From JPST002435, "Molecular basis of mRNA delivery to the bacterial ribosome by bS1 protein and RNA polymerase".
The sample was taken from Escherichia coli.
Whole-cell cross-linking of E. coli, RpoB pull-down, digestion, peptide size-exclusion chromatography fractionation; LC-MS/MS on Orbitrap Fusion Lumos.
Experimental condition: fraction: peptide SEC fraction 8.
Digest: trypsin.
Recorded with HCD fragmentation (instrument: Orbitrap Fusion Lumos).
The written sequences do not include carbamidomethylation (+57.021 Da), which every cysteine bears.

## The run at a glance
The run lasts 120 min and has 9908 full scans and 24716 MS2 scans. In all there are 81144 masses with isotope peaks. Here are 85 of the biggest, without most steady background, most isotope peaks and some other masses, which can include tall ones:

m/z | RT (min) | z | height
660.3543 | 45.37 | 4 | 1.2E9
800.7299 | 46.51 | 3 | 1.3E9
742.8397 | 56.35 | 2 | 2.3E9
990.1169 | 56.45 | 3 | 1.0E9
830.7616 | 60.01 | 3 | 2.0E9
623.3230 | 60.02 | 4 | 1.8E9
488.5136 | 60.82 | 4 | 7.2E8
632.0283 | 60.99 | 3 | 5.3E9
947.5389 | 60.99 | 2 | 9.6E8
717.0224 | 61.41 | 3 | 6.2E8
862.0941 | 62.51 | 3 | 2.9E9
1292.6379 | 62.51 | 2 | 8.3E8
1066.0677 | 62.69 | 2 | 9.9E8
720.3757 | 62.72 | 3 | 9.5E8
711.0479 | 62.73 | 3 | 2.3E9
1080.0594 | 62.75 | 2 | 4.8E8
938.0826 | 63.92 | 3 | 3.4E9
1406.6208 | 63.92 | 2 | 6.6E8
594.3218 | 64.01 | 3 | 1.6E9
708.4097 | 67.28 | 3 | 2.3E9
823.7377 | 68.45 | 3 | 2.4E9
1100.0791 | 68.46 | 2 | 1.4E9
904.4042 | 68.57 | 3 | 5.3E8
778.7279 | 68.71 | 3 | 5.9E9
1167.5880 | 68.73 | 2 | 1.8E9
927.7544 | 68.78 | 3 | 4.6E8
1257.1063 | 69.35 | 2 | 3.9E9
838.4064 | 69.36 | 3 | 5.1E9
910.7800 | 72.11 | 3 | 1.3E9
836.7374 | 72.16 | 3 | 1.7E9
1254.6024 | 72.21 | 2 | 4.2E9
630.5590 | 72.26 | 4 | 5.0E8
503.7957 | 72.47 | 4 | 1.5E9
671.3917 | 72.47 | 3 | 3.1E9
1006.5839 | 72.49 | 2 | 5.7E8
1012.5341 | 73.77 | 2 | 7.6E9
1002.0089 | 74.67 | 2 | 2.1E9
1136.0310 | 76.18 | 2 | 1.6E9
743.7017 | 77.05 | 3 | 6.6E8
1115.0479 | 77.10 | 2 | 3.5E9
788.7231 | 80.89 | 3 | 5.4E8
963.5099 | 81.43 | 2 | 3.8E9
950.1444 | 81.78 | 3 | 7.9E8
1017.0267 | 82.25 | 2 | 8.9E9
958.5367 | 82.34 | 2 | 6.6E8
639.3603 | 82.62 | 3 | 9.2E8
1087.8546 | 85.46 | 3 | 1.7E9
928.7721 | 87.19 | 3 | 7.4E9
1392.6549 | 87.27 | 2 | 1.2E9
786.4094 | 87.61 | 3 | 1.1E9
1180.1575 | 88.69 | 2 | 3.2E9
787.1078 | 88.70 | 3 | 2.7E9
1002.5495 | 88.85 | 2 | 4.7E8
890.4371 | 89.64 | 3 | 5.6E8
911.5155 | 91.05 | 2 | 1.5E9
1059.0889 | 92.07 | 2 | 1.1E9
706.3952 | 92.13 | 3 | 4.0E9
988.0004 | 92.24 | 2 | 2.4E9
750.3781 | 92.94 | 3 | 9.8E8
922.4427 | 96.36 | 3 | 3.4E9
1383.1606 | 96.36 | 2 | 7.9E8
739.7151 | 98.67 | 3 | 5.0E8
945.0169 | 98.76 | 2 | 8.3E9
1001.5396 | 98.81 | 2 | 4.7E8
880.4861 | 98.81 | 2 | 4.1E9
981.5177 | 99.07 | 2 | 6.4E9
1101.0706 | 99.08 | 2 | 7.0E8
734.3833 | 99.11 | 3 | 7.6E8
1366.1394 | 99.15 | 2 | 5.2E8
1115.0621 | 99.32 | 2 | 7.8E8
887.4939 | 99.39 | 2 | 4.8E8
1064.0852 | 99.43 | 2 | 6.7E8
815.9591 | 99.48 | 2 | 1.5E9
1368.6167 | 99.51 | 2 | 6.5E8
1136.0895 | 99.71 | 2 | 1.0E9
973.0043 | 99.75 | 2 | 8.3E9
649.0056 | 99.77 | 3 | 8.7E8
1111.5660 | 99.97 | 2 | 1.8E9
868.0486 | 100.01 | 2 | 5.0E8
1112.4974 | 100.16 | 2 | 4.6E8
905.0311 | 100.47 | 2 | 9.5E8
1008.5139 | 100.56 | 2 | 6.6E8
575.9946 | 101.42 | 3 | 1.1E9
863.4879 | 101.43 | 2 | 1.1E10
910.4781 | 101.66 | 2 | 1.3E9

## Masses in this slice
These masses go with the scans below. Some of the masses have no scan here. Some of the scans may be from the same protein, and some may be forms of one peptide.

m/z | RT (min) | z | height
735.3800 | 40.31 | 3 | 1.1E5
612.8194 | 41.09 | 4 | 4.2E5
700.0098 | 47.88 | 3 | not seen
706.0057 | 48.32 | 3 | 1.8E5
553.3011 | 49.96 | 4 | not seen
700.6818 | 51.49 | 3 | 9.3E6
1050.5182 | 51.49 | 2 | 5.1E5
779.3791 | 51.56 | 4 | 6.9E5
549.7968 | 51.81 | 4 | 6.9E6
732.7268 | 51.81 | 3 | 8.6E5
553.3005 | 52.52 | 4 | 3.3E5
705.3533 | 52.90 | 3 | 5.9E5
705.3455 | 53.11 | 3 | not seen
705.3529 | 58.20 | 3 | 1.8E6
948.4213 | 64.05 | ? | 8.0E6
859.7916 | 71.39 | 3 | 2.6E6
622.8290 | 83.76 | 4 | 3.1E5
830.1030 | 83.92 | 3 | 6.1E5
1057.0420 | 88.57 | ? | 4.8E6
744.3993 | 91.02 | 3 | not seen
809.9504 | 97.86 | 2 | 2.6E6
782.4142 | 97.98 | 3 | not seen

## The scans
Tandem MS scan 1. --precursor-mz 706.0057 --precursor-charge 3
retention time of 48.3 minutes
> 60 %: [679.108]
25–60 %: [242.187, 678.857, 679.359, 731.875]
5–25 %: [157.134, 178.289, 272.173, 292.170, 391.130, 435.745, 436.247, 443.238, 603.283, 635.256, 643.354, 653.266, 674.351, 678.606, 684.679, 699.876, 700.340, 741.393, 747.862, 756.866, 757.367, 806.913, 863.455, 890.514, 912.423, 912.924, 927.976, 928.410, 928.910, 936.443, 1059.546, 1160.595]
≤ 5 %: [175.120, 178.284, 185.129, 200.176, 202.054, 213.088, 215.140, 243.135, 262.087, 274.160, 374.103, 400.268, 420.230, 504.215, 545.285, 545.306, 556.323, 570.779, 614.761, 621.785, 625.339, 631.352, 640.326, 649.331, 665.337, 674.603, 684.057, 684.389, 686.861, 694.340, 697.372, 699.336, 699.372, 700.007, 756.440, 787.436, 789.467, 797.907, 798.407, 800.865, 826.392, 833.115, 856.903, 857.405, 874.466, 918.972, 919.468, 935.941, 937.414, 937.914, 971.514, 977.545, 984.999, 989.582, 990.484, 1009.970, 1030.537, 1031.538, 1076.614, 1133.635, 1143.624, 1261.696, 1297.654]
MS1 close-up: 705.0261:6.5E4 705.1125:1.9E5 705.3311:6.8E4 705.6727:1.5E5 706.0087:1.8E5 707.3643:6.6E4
Fragment assignments:
175.120 y1
262.087 b2
374.103 b3-NH3
391.130 b3
504.215 b4
545.306 y4
621.785 b11++
635.256 b5
640.326 y11-H2O++
649.331 y11++
674.351 y5
684.679 parent-CH4SO+++
700.007 parent-H2O+++
700.340 parent-NH3+++
741.393 y13++
787.436 y6
797.907 y14-H2O++
798.407 y14-NH3++
806.913 y14++
863.455 y15++
874.466 y7
918.972 y16-H2O++
919.468 y16-NH3++
927.976 y16++
984.999 y17++
1059.546 y9
1160.595 y10
1297.654 y11
Sequence: M(ox)NELMALHTGQSLEQIER - 90%

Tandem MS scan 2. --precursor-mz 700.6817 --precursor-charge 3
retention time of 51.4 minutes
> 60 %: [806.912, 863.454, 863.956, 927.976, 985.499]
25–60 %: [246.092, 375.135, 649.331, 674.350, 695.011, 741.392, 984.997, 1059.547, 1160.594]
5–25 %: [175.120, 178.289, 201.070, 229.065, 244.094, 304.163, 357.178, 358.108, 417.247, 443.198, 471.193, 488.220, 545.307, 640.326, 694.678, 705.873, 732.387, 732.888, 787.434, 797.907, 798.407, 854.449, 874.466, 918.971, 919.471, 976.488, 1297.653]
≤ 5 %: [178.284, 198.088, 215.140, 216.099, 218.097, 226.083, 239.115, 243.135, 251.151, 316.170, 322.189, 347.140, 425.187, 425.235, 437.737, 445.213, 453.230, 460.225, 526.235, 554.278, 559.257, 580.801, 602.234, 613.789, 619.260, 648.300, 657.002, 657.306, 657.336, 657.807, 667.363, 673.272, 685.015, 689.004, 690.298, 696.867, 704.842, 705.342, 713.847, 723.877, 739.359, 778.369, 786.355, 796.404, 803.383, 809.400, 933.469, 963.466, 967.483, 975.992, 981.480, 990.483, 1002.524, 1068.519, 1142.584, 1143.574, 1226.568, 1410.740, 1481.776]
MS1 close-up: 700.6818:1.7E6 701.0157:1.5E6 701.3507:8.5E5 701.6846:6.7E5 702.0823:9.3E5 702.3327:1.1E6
Compared with scan 1, the neutral mass is about 15.97 Da lighter. Recurring here: that scan's y10, y11, y11++, y13++, y14++, y15++, y16++ and y17++. Shifted by that mass, divided by the ion's charge: scan 1's b11++ to 613.789.
Fragment assignments:
175.120 y1
198.088 internal QS-H2O
215.140 internal EL-CO
216.099 internal QS
218.097 a2
226.083 internal NE-H2O
229.065 b2-NH3
239.115 internal HT
243.135 internal EL
244.094 internal NE
246.092 b2
251.151 internal LH
304.163 y2
316.170 internal LMA
322.189 internal ALH
347.140 a3
357.178 internal NEL
358.108 b3-NH3
375.135 b3
417.247 y3
437.737 y7++
445.213 internal ELMA
453.230 internal MALH
460.225 a4
471.193 b4-NH3
488.220 b4
545.307 y4
580.801 y10++
602.234 b5-NH3
613.789 b11++
619.260 b5
640.326 y11-H2O++
648.300 b12-H2O++
649.331 y11++
657.002 y17+++
657.306 b12++
657.336 y17+++ iso1
657.807 b12++ iso1
673.272 b6-NH3
674.350 y5
690.298 b6
694.678 parent-H2O+++
695.011 parent-NH3+++
696.867 y12-H2O++
704.842 b13-H2O++
705.342 b13-H2O++ iso1
705.873 y12++
713.847 b13++
732.387 y13-H2O++
732.888 y13-H2O++ iso1
741.392 y13++
778.369 b14++
786.355 b7-NH3
787.434 y6
797.907 y14-H2O++
798.407 y14-H2O++ iso1
803.383 b7
806.912 y14++
854.449 y15-H2O++
863.454 y15++
863.956 y15++ iso1
874.466 y7
918.971 y16-H2O++
919.471 y16-NH3++
927.976 y16++
963.466 b17++
975.992 y17-H2O++
976.488 y17-NH3++
984.997 y17++
985.499 y8-NH3
1002.524 y8
1059.547 y9
1142.584 y10-H2O
1143.574 y10-NH3
1160.594 y10
1226.568 b11
1297.653 y11
1410.740 y12
1481.776 y13
Sequence: MNELMALHTGQSLEQIER - 99%

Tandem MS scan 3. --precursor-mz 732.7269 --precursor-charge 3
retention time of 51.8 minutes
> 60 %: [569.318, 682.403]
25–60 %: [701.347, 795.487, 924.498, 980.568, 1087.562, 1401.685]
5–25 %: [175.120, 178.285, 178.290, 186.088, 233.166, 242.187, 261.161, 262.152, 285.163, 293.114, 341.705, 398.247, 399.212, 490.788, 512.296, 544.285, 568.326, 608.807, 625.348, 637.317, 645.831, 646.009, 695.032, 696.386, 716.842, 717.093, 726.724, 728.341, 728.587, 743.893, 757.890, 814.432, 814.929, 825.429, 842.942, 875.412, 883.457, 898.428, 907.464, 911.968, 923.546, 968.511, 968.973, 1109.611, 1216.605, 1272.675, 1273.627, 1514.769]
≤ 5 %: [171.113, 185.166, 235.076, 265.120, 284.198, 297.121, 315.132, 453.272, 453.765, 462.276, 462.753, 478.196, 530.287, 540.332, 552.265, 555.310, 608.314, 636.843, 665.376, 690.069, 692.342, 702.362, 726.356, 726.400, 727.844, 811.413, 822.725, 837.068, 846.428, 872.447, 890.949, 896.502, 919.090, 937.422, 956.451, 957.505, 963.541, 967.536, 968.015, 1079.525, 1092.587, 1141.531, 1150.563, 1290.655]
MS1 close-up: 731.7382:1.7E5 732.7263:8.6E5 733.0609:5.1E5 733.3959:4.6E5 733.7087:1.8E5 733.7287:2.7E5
Fragment assignments:
171.113 internal LG
175.120 y1
186.088 internal GQ
233.166 a2
261.161 b2
262.152 y2
265.120 internal YE-CO
284.198 internal IIG
285.163 y5++
293.114 internal YE
297.121 internal EGQ-H2O
315.132 internal EGQ
341.705 y6++
398.247 y7++
399.212 y3
453.272 y8-H2O++
453.765 y8-NH3++
462.276 y8++
462.753 b9++
478.196 internal YEGQ
490.788 y9++
512.296 y4
540.332 a5
544.285 b10++
555.310 y10++
568.326 b5
569.318 y5
608.314 y17+++
608.807 b11++
625.348 b6
636.843 y11++
637.317 b12++
646.009 y18+++
665.376 y6-NH3
682.403 y6
692.342 b13-H2O++
695.032 y19+++
696.386 b7
701.347 b13++
726.724 parent-H2O+++
757.890 b14++
795.487 y7
814.432 b15++
814.929 y15++
825.429 b8
842.942 b16++
883.457 y16++
896.502 a9
911.968 y17++
923.546 y8
924.498 b9
963.541 y9-NH3
968.015 b18++
968.511 y18++
980.568 y9
1087.562 b10
1092.587 y10-NH3
1109.611 y10
1216.605 b11
1272.675 y11
1273.627 b12
1401.685 b13
1514.769 b14
Sequence: LFLGHGAEVYEGQIIGIHSR - 99%

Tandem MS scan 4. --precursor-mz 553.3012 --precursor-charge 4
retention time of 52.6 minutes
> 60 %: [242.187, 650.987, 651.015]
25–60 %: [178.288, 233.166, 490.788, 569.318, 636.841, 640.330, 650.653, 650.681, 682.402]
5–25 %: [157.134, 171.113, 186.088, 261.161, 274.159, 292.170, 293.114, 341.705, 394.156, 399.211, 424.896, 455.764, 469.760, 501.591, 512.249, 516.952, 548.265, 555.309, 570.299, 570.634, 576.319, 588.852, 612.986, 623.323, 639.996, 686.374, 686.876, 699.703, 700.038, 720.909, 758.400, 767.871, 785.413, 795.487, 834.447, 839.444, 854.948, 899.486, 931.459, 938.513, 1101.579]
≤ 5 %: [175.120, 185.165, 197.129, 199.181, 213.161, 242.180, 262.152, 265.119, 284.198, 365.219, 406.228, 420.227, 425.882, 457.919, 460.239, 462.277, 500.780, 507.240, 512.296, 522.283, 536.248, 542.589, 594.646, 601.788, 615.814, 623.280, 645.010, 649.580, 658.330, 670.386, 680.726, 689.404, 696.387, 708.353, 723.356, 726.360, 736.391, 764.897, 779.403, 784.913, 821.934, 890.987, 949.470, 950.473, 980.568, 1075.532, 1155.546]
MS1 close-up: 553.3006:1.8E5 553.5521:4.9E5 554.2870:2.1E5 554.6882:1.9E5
Compared with scan 3, this peptide measures about 14.02 Da heavier. The peaks in common include that scan's y6, y6++, y7, y8++, y9, y9++, y10++ and y11++. Moved by the same mass, divided by the ion's charge: that scan's b8 to 839.444, b9 to 938.513, b9++ to 469.760, b10 to 1101.579, b11++ to 615.814.
Fragment assignments:
175.120 y1
233.166 a2
261.161 b2
262.152 y2
284.198 internal IIG
341.705 y6++
399.211 y3
420.227 b8++
424.896 y11+++
457.919 y12+++
462.277 y8++
469.760 b9++
490.788 y9++
512.296 y4
555.309 y10++
569.318 y5
612.986 y17+++
615.814 b11++
636.841 y11++
650.681 y18+++
651.015 y18+++ iso1
682.402 y6
686.374 y12++
686.876 y12++ iso1
696.387 b7
699.703 y19+++
700.038 y19+++ iso1
708.353 b13++
764.897 b14++
784.913 y14-NH3++
785.413 y14-NH3++ iso1
795.487 y7
821.934 y15++
839.444 b8
938.513 b9
980.568 y9
1101.579 b10
Sequence: LFLGHGAE(me)VYEGQIIGIHSR - 90%

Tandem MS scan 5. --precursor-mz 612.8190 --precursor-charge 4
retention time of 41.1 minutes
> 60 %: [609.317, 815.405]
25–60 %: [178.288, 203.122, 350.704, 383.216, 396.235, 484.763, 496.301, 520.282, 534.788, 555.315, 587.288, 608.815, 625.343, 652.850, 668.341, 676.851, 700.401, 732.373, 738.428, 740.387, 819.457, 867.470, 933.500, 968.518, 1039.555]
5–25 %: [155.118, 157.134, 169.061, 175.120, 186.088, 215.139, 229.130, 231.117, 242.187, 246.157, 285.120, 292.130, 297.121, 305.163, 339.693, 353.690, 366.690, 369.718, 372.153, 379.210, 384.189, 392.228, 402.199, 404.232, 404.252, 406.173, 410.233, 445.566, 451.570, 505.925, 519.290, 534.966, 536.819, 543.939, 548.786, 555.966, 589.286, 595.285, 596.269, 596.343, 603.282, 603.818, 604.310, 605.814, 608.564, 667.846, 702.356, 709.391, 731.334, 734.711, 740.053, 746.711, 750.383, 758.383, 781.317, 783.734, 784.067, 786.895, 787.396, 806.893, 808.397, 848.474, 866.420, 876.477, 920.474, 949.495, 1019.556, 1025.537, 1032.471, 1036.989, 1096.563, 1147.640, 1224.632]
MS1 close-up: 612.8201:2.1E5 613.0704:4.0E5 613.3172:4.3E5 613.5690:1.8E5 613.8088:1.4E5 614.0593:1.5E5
Fragment assignments: -
Sequence: no reliable match

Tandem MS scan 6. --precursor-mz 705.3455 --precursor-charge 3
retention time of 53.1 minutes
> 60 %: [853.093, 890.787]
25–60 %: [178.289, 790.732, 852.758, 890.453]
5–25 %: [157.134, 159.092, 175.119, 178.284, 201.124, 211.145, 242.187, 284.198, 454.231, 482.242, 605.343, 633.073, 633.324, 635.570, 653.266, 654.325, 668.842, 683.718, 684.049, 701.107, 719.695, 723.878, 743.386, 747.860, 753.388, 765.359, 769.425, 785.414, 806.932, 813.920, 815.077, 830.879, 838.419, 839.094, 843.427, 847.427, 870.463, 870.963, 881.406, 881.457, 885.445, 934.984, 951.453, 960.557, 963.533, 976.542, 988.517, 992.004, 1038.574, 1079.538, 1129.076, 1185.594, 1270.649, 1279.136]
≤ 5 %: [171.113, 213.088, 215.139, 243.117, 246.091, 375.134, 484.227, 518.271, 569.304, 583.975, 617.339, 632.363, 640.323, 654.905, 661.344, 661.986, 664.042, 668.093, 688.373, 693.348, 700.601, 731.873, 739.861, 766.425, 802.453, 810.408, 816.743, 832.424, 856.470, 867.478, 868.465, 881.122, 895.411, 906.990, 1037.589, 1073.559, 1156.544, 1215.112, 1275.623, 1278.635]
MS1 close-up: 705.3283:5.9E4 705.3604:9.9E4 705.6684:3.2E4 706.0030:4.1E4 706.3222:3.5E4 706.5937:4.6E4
Fragment assignments:
175.119 y1
246.091 b2
375.134 b3
813.920 y14++
870.463 y15++
870.963 y15++ iso1
934.984 y16++
992.004 y17++
1073.559 y9
Sequence: MNELMALHTGQSLE(me)QIER - 20%; or MNELMALHTGQSLEQIE(me)R - 20%; or anything else - 60%
The site of the modification is ambiguous.

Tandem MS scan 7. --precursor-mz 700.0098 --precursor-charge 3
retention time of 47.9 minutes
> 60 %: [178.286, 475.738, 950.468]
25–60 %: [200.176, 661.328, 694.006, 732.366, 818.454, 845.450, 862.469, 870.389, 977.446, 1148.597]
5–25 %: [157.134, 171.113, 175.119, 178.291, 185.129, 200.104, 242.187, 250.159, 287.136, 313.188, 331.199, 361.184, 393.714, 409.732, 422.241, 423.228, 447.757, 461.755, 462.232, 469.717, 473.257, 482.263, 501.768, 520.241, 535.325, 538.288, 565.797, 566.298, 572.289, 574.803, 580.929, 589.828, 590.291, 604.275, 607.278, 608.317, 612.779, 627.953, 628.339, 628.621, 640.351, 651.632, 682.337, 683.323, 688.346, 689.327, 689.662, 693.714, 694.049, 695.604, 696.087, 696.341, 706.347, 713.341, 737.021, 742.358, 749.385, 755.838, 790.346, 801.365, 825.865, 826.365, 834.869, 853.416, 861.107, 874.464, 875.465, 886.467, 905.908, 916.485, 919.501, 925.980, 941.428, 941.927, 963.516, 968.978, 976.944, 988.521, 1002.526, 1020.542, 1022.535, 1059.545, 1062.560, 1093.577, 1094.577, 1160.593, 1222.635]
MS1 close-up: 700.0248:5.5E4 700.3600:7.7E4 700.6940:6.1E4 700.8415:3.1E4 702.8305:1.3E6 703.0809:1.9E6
Fragment assignments:
175.119 y1
287.136 y2-NH3
469.717 b8++
501.768 y8++
520.241 b9++
572.289 y10-NH3++
612.779 b11++
694.006 parent-H2O+++
801.365 b7
874.464 y7
875.465 y7 iso1
1002.526 y8
1059.545 y9
1160.593 y10
Sequence: MNE(-h2o)LM(ox)ALHTGQSLEQIER - 25%; or M(ox)NE(-h2o)LMALHTGQSLEQIER - 10%; or anything else - 65%
The site of the modification is ambiguous.

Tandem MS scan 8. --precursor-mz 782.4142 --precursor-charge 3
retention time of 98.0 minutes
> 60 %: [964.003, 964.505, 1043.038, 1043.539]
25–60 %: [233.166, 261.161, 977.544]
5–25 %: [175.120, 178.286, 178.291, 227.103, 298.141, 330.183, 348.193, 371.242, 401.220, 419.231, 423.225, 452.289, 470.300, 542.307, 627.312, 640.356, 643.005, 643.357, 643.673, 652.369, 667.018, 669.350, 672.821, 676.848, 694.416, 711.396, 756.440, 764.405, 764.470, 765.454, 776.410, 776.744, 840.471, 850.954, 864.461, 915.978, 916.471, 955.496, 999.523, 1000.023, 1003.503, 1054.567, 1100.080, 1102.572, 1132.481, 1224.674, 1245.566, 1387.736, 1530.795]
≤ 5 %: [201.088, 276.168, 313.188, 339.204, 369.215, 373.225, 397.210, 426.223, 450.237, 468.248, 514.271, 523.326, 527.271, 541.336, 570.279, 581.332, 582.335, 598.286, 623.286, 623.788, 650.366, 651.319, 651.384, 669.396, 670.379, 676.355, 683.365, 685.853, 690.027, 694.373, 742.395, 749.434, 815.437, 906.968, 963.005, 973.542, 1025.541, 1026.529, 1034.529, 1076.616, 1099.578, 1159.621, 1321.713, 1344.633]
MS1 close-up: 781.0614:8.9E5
Fragment assignments:
233.166 a2
261.161 b2
298.141 internal APE
330.183 b3-H2O
348.193 b3
369.215 internal LSAP
397.210 internal PEAV
401.220 b4-H2O
419.231 b4
426.223 y3
527.271 y4
627.312 b6-H2O
640.356 y5
685.853 y12-NH3++
694.373 y12++
776.410 parent-H2O+++
776.744 parent-NH3+++
815.437 b8
840.471 y7
850.954 y15++
906.968 y16-NH3++
955.496 y8
964.003 y17++
964.505 y17++ iso1
999.523 y18++
1000.023 y18++ iso1
1034.529 y19-NH3++
1043.038 y19++
1043.539 y19++ iso1
1054.567 y9
1099.578 y20++
1100.080 y20++ iso1
1224.674 y11
1387.736 y12
1530.795 y13
Sequence: FLSAPEAVE(me)YGLVDSILTHRN - 90%

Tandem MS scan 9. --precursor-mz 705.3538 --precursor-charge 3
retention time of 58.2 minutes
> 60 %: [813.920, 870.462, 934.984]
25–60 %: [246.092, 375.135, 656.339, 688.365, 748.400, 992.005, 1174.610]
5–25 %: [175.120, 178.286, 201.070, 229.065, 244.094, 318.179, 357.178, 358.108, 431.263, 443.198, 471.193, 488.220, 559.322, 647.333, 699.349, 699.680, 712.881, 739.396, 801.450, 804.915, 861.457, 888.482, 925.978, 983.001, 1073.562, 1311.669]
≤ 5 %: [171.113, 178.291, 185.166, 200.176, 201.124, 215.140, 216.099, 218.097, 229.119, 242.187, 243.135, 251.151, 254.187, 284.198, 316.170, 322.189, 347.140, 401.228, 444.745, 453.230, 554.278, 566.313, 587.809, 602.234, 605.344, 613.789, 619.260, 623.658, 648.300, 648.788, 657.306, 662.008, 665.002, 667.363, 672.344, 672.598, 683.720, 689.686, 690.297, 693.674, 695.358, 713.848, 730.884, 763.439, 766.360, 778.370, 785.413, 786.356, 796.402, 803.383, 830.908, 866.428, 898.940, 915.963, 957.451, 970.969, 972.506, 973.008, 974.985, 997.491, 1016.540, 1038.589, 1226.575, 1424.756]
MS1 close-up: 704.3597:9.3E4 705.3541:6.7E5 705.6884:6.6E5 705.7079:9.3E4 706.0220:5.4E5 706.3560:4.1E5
Relative to scan 2, this peptide measures about 14.02 Da heavier. Recurring here: scan 2's b6, b7, b11, b11++, b12++, b13++, b14++ and y1. Moved by the same mass: scan 2's y2 to 318.179, y3 to 431.263, y4 to 559.322, y5 to 688.365, y6 to 801.450.
Fragment assignments:
175.120 y1
201.124 internal SL
215.140 internal EL-CO
216.099 internal QS
218.097 a2
229.065 b2-NH3
243.135 internal EL
244.094 internal NE
246.092 b2
251.151 internal LH
316.170 internal LMA
318.179 y2
322.189 internal ALH
347.140 a3
357.178 internal NEL
358.108 b3-NH3
375.135 b3
401.228 y6++
431.263 y3
444.745 y7++
453.230 internal MALH
471.193 b4-NH3
488.220 b4
559.322 y4
587.809 y10++
602.234 b5-NH3
613.789 b11++
619.260 b5
623.658 y16+++
647.333 y11-H2O++
648.300 b12-H2O++
648.788 b12-NH3++
656.339 y11++
657.306 b12++
688.365 y5
690.297 b6
699.349 parent-H2O+++
699.680 parent-NH3+++
712.881 y12++
713.848 b13++
739.396 y13-H2O++
748.400 y13++
778.370 b14++
786.356 b7-NH3
801.450 y6
803.383 b7
804.915 y14-H2O++
813.920 y14++
861.457 y15-H2O++
870.462 y15++
888.482 y7
898.940 b16++
925.978 y16-H2O++
934.984 y16++
983.001 y17-H2O++
992.005 y17++
1016.540 y8
1073.562 y9
1174.610 y10
1226.575 b11
1311.669 y11
1424.756 y12
Sequence: MNELMALHTGQSLEQIE(me)R - 90%

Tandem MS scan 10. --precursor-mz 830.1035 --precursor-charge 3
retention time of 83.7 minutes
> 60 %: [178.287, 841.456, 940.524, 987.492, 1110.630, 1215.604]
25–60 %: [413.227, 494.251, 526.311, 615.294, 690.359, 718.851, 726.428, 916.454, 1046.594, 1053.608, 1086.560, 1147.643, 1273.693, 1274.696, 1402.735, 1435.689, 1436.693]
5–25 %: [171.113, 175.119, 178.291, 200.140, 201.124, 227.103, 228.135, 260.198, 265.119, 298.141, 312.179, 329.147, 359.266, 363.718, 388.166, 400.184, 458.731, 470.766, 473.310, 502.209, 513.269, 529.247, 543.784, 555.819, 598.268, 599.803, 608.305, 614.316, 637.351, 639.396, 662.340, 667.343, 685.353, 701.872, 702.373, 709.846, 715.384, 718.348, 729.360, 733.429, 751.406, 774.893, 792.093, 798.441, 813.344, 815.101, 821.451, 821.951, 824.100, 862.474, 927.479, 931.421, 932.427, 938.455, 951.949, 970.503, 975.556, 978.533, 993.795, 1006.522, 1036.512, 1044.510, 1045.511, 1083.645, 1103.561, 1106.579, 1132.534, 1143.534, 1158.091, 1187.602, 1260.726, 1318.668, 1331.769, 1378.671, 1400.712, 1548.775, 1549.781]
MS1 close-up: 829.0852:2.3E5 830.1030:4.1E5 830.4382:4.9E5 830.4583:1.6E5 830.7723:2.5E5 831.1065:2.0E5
Fragment assignments:
171.113 internal AV
175.119 y1
201.124 internal LS
227.103 internal PE
298.141 internal APE
312.179 y2
363.718 y6++
413.227 y3
458.731 b8++
470.766 y8++
494.251 b9++
526.311 y4
543.784 b10++
555.819 y10++
608.305 b11++
637.351 y11++
639.396 y5
690.359 b6
701.872 y12++
702.373 y12++ iso1
718.348 b13++
718.851 b13++ iso1
726.428 y6
751.406 y13++
774.893 b14++
824.100 parent-H2O+++
841.456 y7
916.454 b8
940.524 y8
970.503 y18-NH3++
987.492 b9
1053.608 y9
1086.560 b10
1110.630 y10
1187.602 a11
1215.604 b11
1273.693 y11
1274.696 y11 iso1
1378.671 b12
1402.735 y12
1435.689 b13
1436.693 b13 iso1
1548.775 b14
1549.781 b14 iso1
Sequence: DRFLSAPEAVEYGLVDSILTHR - 99%

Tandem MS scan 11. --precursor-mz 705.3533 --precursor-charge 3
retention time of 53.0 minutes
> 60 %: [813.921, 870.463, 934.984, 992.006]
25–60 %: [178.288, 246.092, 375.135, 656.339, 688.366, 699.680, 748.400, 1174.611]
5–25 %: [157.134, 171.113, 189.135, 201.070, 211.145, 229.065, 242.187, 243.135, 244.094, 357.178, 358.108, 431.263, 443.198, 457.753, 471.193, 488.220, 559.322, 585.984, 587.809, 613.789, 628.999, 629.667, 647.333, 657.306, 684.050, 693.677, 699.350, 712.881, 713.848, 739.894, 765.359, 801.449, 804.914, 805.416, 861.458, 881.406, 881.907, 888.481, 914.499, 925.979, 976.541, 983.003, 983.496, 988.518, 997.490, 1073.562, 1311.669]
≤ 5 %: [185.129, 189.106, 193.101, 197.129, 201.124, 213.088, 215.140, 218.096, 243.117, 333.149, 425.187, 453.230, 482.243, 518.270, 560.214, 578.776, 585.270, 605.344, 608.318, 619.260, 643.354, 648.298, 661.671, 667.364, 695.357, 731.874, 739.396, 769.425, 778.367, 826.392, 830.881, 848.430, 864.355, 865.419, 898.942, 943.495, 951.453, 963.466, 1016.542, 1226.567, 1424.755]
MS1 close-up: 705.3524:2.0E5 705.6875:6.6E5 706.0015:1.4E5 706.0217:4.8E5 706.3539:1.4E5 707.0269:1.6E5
Same precursor as scan 9, but 5 min earlier. A modification may sit on another residue here, which would move the fragments between the two sites. Recurring here: scan 9's y11++, y12, y12++, y13++, y14++, y15++, y16++ and y17++.
Fragment assignments:
157.134 internal AL-CO
185.129 internal AL
189.135 y1
201.124 internal SL
215.140 internal EL-CO
218.096 a2
229.065 b2-NH3
243.135 internal EL
244.094 internal NE
246.092 b2
357.178 internal NEL
358.108 b3-NH3
375.135 b3
431.263 y3
453.230 internal MALH
471.193 b4-NH3
488.220 b4
559.322 y4
587.809 y10++
613.789 b11++
619.260 b5
647.333 y11-H2O++
648.298 b12-H2O++
656.339 y11++
657.306 b12++
661.671 y17+++
688.366 y5
699.350 parent-H2O+++
699.680 parent-NH3+++
712.881 y12++
713.848 b13++
739.396 y13-H2O++
748.400 y13++
778.367 b14++
801.449 y6
804.914 y14-H2O++
805.416 y14-H2O++ iso1
813.921 y14++
861.458 y15-H2O++
870.463 y15++
888.481 y7
898.942 b16++
925.979 y16-H2O++
934.984 y16++
963.466 b17++
983.003 y17-H2O++
983.496 y17-NH3++
992.006 y17++
1016.542 y8
1073.562 y9
1174.611 y10
1226.567 b11
1311.669 y11
1424.755 y12
Sequence: MNELMALHTGQSLEQIER(me) - 55%; or MNELMALHTGQSLEQIE(me)R - 35%
The site of the modification is ambiguous.

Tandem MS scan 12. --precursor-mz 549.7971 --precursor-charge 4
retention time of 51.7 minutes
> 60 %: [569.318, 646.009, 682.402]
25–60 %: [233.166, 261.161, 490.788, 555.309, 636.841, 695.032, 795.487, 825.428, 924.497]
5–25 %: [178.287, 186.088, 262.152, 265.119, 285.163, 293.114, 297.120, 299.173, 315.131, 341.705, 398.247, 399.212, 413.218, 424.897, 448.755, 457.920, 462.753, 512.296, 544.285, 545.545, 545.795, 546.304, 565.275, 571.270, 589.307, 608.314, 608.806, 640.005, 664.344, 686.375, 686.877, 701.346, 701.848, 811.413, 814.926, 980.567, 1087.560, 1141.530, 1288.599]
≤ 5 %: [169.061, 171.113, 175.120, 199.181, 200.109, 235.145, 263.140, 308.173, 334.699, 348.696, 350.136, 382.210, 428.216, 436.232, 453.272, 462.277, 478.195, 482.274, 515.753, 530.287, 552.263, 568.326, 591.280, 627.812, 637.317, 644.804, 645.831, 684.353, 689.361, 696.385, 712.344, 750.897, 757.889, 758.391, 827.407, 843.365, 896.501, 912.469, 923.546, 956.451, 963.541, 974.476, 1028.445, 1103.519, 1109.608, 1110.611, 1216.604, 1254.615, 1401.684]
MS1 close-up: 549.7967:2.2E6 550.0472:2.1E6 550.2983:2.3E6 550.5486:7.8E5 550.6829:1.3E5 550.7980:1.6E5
Same neutral mass as scan 3, in a different charge state and at about the same time. Recurring here: scan 3's y9++, y10, y10++, y11++, y15++, y17+++, y18+++ and y19+++.
Fragment assignments:
171.113 internal LG
175.120 y1
186.088 internal GQ
200.109 y3++
233.166 a2
235.145 internal VY-CO
261.161 b2
262.152 y2
263.140 internal VY
265.119 internal YE-CO
285.163 y5++
293.114 internal YE
297.120 internal EGQ-H2O
299.173 internal GQI
308.173 internal LGH
315.131 internal EGQ
341.705 y6++
348.696 b7++
350.136 internal YEG
398.247 y7++
399.212 y3
413.218 b8++
424.897 y11+++
428.216 internal EGQI
453.272 y8-H2O++
457.920 y12+++
462.277 y8++
462.753 b9++
478.195 internal YEGQ
482.274 y9-NH3++
490.788 y9++
512.296 y4
544.285 b10++
545.545 parent-NH3++++
545.795 parent-NH3++++ iso1
546.304 y10-H2O++
555.309 y10++
568.326 b5
569.318 y5
589.307 y16+++
608.314 y17+++
608.806 b11++
636.841 y11++
637.317 b12++
646.009 y18+++
682.402 y6
686.375 y12++
686.877 y12++ iso1
695.032 y19+++
696.385 b7
701.346 b13++
701.848 b13++ iso1
750.897 y13++
757.889 b14++
758.391 b14++ iso1
795.487 y7
814.926 y15++
825.428 b8
896.501 a9
923.546 y8
924.497 b9
963.541 y9-NH3
980.567 y9
1087.560 b10
1109.608 y10
1110.611 y10 iso1
1216.604 b11
1401.684 b13
Sequence: LFLGHGAEVYEGQIIGIHSR - 99%

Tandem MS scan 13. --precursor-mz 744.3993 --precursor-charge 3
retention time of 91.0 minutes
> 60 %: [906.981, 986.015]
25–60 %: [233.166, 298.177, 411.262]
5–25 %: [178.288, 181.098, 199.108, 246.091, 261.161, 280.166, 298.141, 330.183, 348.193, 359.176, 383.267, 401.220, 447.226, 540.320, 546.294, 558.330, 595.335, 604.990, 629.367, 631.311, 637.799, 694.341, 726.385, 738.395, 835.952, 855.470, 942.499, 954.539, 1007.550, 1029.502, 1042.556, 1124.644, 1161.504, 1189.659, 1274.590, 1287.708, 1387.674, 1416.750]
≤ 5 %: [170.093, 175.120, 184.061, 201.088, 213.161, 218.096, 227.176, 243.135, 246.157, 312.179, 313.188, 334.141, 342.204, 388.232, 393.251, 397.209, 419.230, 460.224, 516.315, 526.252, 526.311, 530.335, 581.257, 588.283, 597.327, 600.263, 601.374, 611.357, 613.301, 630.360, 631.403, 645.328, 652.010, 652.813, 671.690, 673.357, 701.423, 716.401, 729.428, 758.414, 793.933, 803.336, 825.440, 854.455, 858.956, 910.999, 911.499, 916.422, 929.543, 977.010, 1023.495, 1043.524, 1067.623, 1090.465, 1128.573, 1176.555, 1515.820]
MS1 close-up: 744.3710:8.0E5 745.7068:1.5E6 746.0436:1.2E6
Fragment assignments: -
Sequence: unassigned

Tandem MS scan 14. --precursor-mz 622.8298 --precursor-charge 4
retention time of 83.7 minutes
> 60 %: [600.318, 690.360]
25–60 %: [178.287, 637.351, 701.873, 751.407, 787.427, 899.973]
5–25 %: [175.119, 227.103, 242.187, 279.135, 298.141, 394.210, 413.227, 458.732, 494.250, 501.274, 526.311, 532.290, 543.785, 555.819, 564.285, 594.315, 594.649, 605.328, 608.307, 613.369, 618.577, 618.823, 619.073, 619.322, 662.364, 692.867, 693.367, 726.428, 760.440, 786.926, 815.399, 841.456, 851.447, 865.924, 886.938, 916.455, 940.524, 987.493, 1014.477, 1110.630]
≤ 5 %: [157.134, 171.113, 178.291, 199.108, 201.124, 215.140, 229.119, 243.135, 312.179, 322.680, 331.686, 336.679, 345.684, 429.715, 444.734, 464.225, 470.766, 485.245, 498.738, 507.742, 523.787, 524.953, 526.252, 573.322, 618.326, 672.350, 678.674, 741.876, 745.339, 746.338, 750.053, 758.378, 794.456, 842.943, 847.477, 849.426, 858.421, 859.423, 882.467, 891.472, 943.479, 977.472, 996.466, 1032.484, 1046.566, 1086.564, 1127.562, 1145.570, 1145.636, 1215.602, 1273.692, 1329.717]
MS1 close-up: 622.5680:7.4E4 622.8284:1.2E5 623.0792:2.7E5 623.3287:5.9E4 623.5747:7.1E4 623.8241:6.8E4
The same neutral mass as scan 10, in a different charge state and at about the same time. The peaks in common include that scan's y8, y8++, y10, y10++, y11, y11++, y12++ and y13++.
Fragment assignments:
171.113 internal AV
175.119 y1
199.108 internal PE-CO
201.124 internal LS
215.140 internal LT
227.103 internal PE
229.119 internal VE
298.141 internal APE
312.179 y2
336.679 b6-H2O++
345.684 b6++
394.210 b7++
413.227 y3
458.732 b8++
470.766 y8++
485.245 b9-H2O++
494.250 b9++
501.274 y13+++
524.953 y14+++
526.252 internal PEAVE
526.311 y4
532.290 b4
543.785 b10++
555.819 y10++
600.318 y16+++
608.307 b11++
618.326 parent-H2O++++
618.577 parent-NH3++++
618.823 parent-NH3++++ iso1
619.073 parent-NH3++++ iso2
619.322 b5
637.351 y11++
662.364 a6
672.350 b6-H2O
690.360 b6
692.867 y12-H2O++
693.367 y12-H2O++ iso1
701.873 y12++
726.428 y6
751.407 y13++
786.926 y14++
787.427 y14++ iso1
841.456 y7
851.447 y15++
899.973 y16++
916.455 b8
940.524 y8
987.493 b9
1086.564 b10
1110.630 y10
1215.602 b11
1273.692 y11
Sequence: DRFLSAPEAVEYGLVDSILTHR - 99%

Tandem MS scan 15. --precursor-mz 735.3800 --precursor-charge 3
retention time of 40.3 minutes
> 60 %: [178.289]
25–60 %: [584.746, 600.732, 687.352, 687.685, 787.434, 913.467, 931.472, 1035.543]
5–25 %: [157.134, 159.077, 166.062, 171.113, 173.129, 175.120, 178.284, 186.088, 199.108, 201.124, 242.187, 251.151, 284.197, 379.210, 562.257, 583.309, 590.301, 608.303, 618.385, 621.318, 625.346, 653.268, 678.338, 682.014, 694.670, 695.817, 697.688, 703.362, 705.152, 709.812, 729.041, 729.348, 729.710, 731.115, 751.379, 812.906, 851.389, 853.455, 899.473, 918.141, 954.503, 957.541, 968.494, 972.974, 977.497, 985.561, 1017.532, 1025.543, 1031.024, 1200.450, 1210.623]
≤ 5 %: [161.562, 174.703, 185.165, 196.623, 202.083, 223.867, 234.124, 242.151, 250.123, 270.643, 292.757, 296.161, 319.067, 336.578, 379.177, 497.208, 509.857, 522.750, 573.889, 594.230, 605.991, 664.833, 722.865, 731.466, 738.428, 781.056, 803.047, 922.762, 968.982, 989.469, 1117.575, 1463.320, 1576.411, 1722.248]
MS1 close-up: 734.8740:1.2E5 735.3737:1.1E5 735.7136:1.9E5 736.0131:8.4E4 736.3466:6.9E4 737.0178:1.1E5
Fragment assignments:
175.120 y1
251.151 b2
379.210 b3
590.301 b11++
625.346 y5
697.688 y19+++
729.710 parent-NH3+++
738.428 y6
751.379 y13++
853.455 y7
913.467 y17++
954.503 y8
968.494 y18-H2O++
968.982 y18-NH3++
977.497 y18++
1025.543 y9
1210.623 y11
Sequence: IHQPLGGYQGQATDIEIHAR - 99%

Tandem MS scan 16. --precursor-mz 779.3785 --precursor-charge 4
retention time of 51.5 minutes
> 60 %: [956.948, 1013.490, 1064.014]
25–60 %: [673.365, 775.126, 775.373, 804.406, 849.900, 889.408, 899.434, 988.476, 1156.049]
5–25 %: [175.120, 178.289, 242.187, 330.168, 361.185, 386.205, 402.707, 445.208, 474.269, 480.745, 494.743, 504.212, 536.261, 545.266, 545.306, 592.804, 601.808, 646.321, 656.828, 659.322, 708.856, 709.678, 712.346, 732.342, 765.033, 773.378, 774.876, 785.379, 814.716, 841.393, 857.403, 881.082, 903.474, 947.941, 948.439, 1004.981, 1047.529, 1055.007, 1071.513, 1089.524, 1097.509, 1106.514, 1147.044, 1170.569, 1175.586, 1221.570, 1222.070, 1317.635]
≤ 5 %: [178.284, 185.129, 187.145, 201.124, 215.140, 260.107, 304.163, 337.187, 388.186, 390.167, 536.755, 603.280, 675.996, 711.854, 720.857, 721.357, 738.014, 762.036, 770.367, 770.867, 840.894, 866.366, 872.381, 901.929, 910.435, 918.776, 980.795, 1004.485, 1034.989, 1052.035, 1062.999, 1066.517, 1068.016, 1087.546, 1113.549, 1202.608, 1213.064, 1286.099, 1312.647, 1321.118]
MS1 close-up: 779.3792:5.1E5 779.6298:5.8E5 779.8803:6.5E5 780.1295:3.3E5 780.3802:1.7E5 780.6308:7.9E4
Fragment assignments:
175.120 y1
185.129 internal AL
187.145 internal TL-CO
201.124 internal VT
215.140 internal TL
260.107 internal MQ
304.163 y2
330.168 internal TLD
337.187 y6++
361.185 y3
386.205 b3
388.186 b6++
390.167 internal EPY
402.707 y7++
445.208 b7++
474.269 y4
494.743 b8++
504.212 internal PYEN
536.261 b9-H2O++
536.755 b9-NH3++
545.266 b9++
545.306 y5
592.804 b10-H2O++
601.808 b10++
603.280 internal PYENV
646.321 b5
656.828 y12++
659.322 b11++
673.365 y6
675.996 y18+++
708.856 b12++
709.678 y19+++
711.854 y13-H2O++
712.346 y13-NH3++
720.857 y13++
721.357 y13++ iso1
738.014 b19+++
773.378 b13++
774.876 parent-H2O++++
775.126 parent-NH3++++
775.373 parent-NH3++++ iso1
785.379 y14++
804.406 y7
814.716 b21+++
840.894 y15-H2O++
841.393 y15-NH3++
849.900 y15++
857.403 b22+++
872.381 b7-NH3
881.082 b23+++
889.408 b7
899.434 y16++
901.929 b15++
903.474 y8
910.435 y24+++
918.776 b24+++
947.941 y17-H2O++
948.439 y17-NH3++
956.948 y17++
980.795 b26+++
988.476 b8
1004.485 y18-H2O++
1004.981 y18-NH3++
1013.490 y18++
1047.529 y10
1055.007 y19-H2O++
1062.999 b18++
1064.014 y19++
1071.513 b9-H2O
1089.524 b9
1097.509 b19-H2O++
1106.514 b19++
1113.549 y20++
1147.044 b20-H2O++
1156.049 b20++
1170.569 y21++
1175.586 y11
1202.608 b10
1213.064 b21-NH3++
1221.570 b21++
1222.070 b21++ iso1
1312.647 y12
1317.635 b11
1321.118 b23++
Sequence: KQEPYENVTLDVEEQHQGSVMQALGER - 99%

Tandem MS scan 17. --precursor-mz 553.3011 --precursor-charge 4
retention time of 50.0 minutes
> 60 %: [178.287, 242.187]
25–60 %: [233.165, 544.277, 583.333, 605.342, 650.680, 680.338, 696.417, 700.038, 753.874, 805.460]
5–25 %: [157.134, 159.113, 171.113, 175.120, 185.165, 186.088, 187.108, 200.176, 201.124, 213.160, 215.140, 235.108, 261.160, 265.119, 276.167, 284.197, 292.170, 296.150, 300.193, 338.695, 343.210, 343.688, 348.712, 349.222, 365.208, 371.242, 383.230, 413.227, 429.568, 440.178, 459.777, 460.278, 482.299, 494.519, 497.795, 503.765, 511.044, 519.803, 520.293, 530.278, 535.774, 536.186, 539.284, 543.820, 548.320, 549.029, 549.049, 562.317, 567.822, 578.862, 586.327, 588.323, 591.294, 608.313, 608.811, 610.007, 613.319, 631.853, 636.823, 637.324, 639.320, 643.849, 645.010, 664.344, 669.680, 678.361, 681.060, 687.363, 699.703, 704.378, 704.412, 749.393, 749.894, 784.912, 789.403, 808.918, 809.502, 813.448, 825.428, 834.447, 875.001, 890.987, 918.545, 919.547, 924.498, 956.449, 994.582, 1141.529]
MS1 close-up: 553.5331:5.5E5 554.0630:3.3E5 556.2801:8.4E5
Same precursor as scan 4, but 3 min earlier. A modification may sit on another residue here, which would move the fragments between the two sites. The peaks in common include that scan's b2, y18+++ and y19+++.
Fragment assignments:
233.165 a2
261.160 b2
276.167 y2
284.197 internal IIG
292.170 y5++
348.712 y6++
413.227 y3
429.568 y11+++
460.278 y8-H2O++
497.795 y9++
549.049 parent-NH3++++
562.317 y10++
583.333 y5
608.811 b11++
643.849 y11++
650.680 y18+++
696.417 y6
699.703 y19+++
700.038 y19+++ iso1
749.393 y13-NH3++
749.894 y13-NH3++ iso1
784.912 y14-NH3++
809.502 y7
825.428 b8
919.547 y8-H2O
924.498 b9
994.582 y9
Sequence: LFLGHGAEVYEGQIIGIHSR(me) - 80%; or anything else - 20%

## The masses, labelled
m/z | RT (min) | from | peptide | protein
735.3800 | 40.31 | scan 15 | IHQPLGGYQGQATDIEIHAR | clpP
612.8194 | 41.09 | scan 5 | unlabelled | -
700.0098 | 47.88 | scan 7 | MNE(-h2o)LM(ox)ALHTGQSLEQIER (only a guess) | clpP, if the peptide is right
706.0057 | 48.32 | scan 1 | M(ox)NELMALHTGQSLEQIER | clpP
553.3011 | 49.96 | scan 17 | LFLGHGAEVYEGQIIGIHSR(me) (uncertain) | bipA, if the peptide is right
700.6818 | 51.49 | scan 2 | MNELMALHTGQSLEQIER | clpP
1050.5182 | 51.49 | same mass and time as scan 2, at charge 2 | MNELMALHTGQSLEQIER | clpP
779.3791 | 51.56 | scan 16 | KQEPYENVTLDVEEQHQGSVMQALGER | bipA
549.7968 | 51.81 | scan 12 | LFLGHGAEVYEGQIIGIHSR | bipA
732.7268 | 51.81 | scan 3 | LFLGHGAEVYEGQIIGIHSR | bipA
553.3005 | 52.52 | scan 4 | LFLGHGAE(me)VYEGQIIGIHSR | bipA
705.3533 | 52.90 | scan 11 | MNELMALHTGQSLEQIER(me) (site uncertain) | clpP
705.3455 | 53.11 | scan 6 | MNELMALHTGQSLE(me)QIER (only a guess) | clpP, if the peptide is right
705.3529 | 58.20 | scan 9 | MNELMALHTGQSLEQIE(me)R | clpP
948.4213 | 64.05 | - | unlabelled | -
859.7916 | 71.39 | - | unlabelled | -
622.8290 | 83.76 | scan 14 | DRFLSAPEAVEYGLVDSILTHR | clpP
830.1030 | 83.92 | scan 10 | DRFLSAPEAVEYGLVDSILTHR | clpP
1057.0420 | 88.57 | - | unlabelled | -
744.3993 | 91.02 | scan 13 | unlabelled | -
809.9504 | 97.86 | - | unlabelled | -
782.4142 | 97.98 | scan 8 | FLSAPEAVE(me)YGLVDSILTHRN | clpP

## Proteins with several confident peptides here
- Scans 1, 2, 8, 9, 10, 11, 14 and 15: 4 peptides of ATP-dependent Clp protease proteolytic subunit (clpP, P0A6G9). These scans cover residues 135-154, 163-180 and 185-207 of its 207 residues. Scans 6 and 7 may belong here too.
- Scans 3, 4, 12 and 16: 2 peptides of Large ribosomal subunit assembly factor BipA (bipA, P0A3B3). These scans cover residues 396-422 and 510-529 of its 607 residues. Scan 17 may belong here too.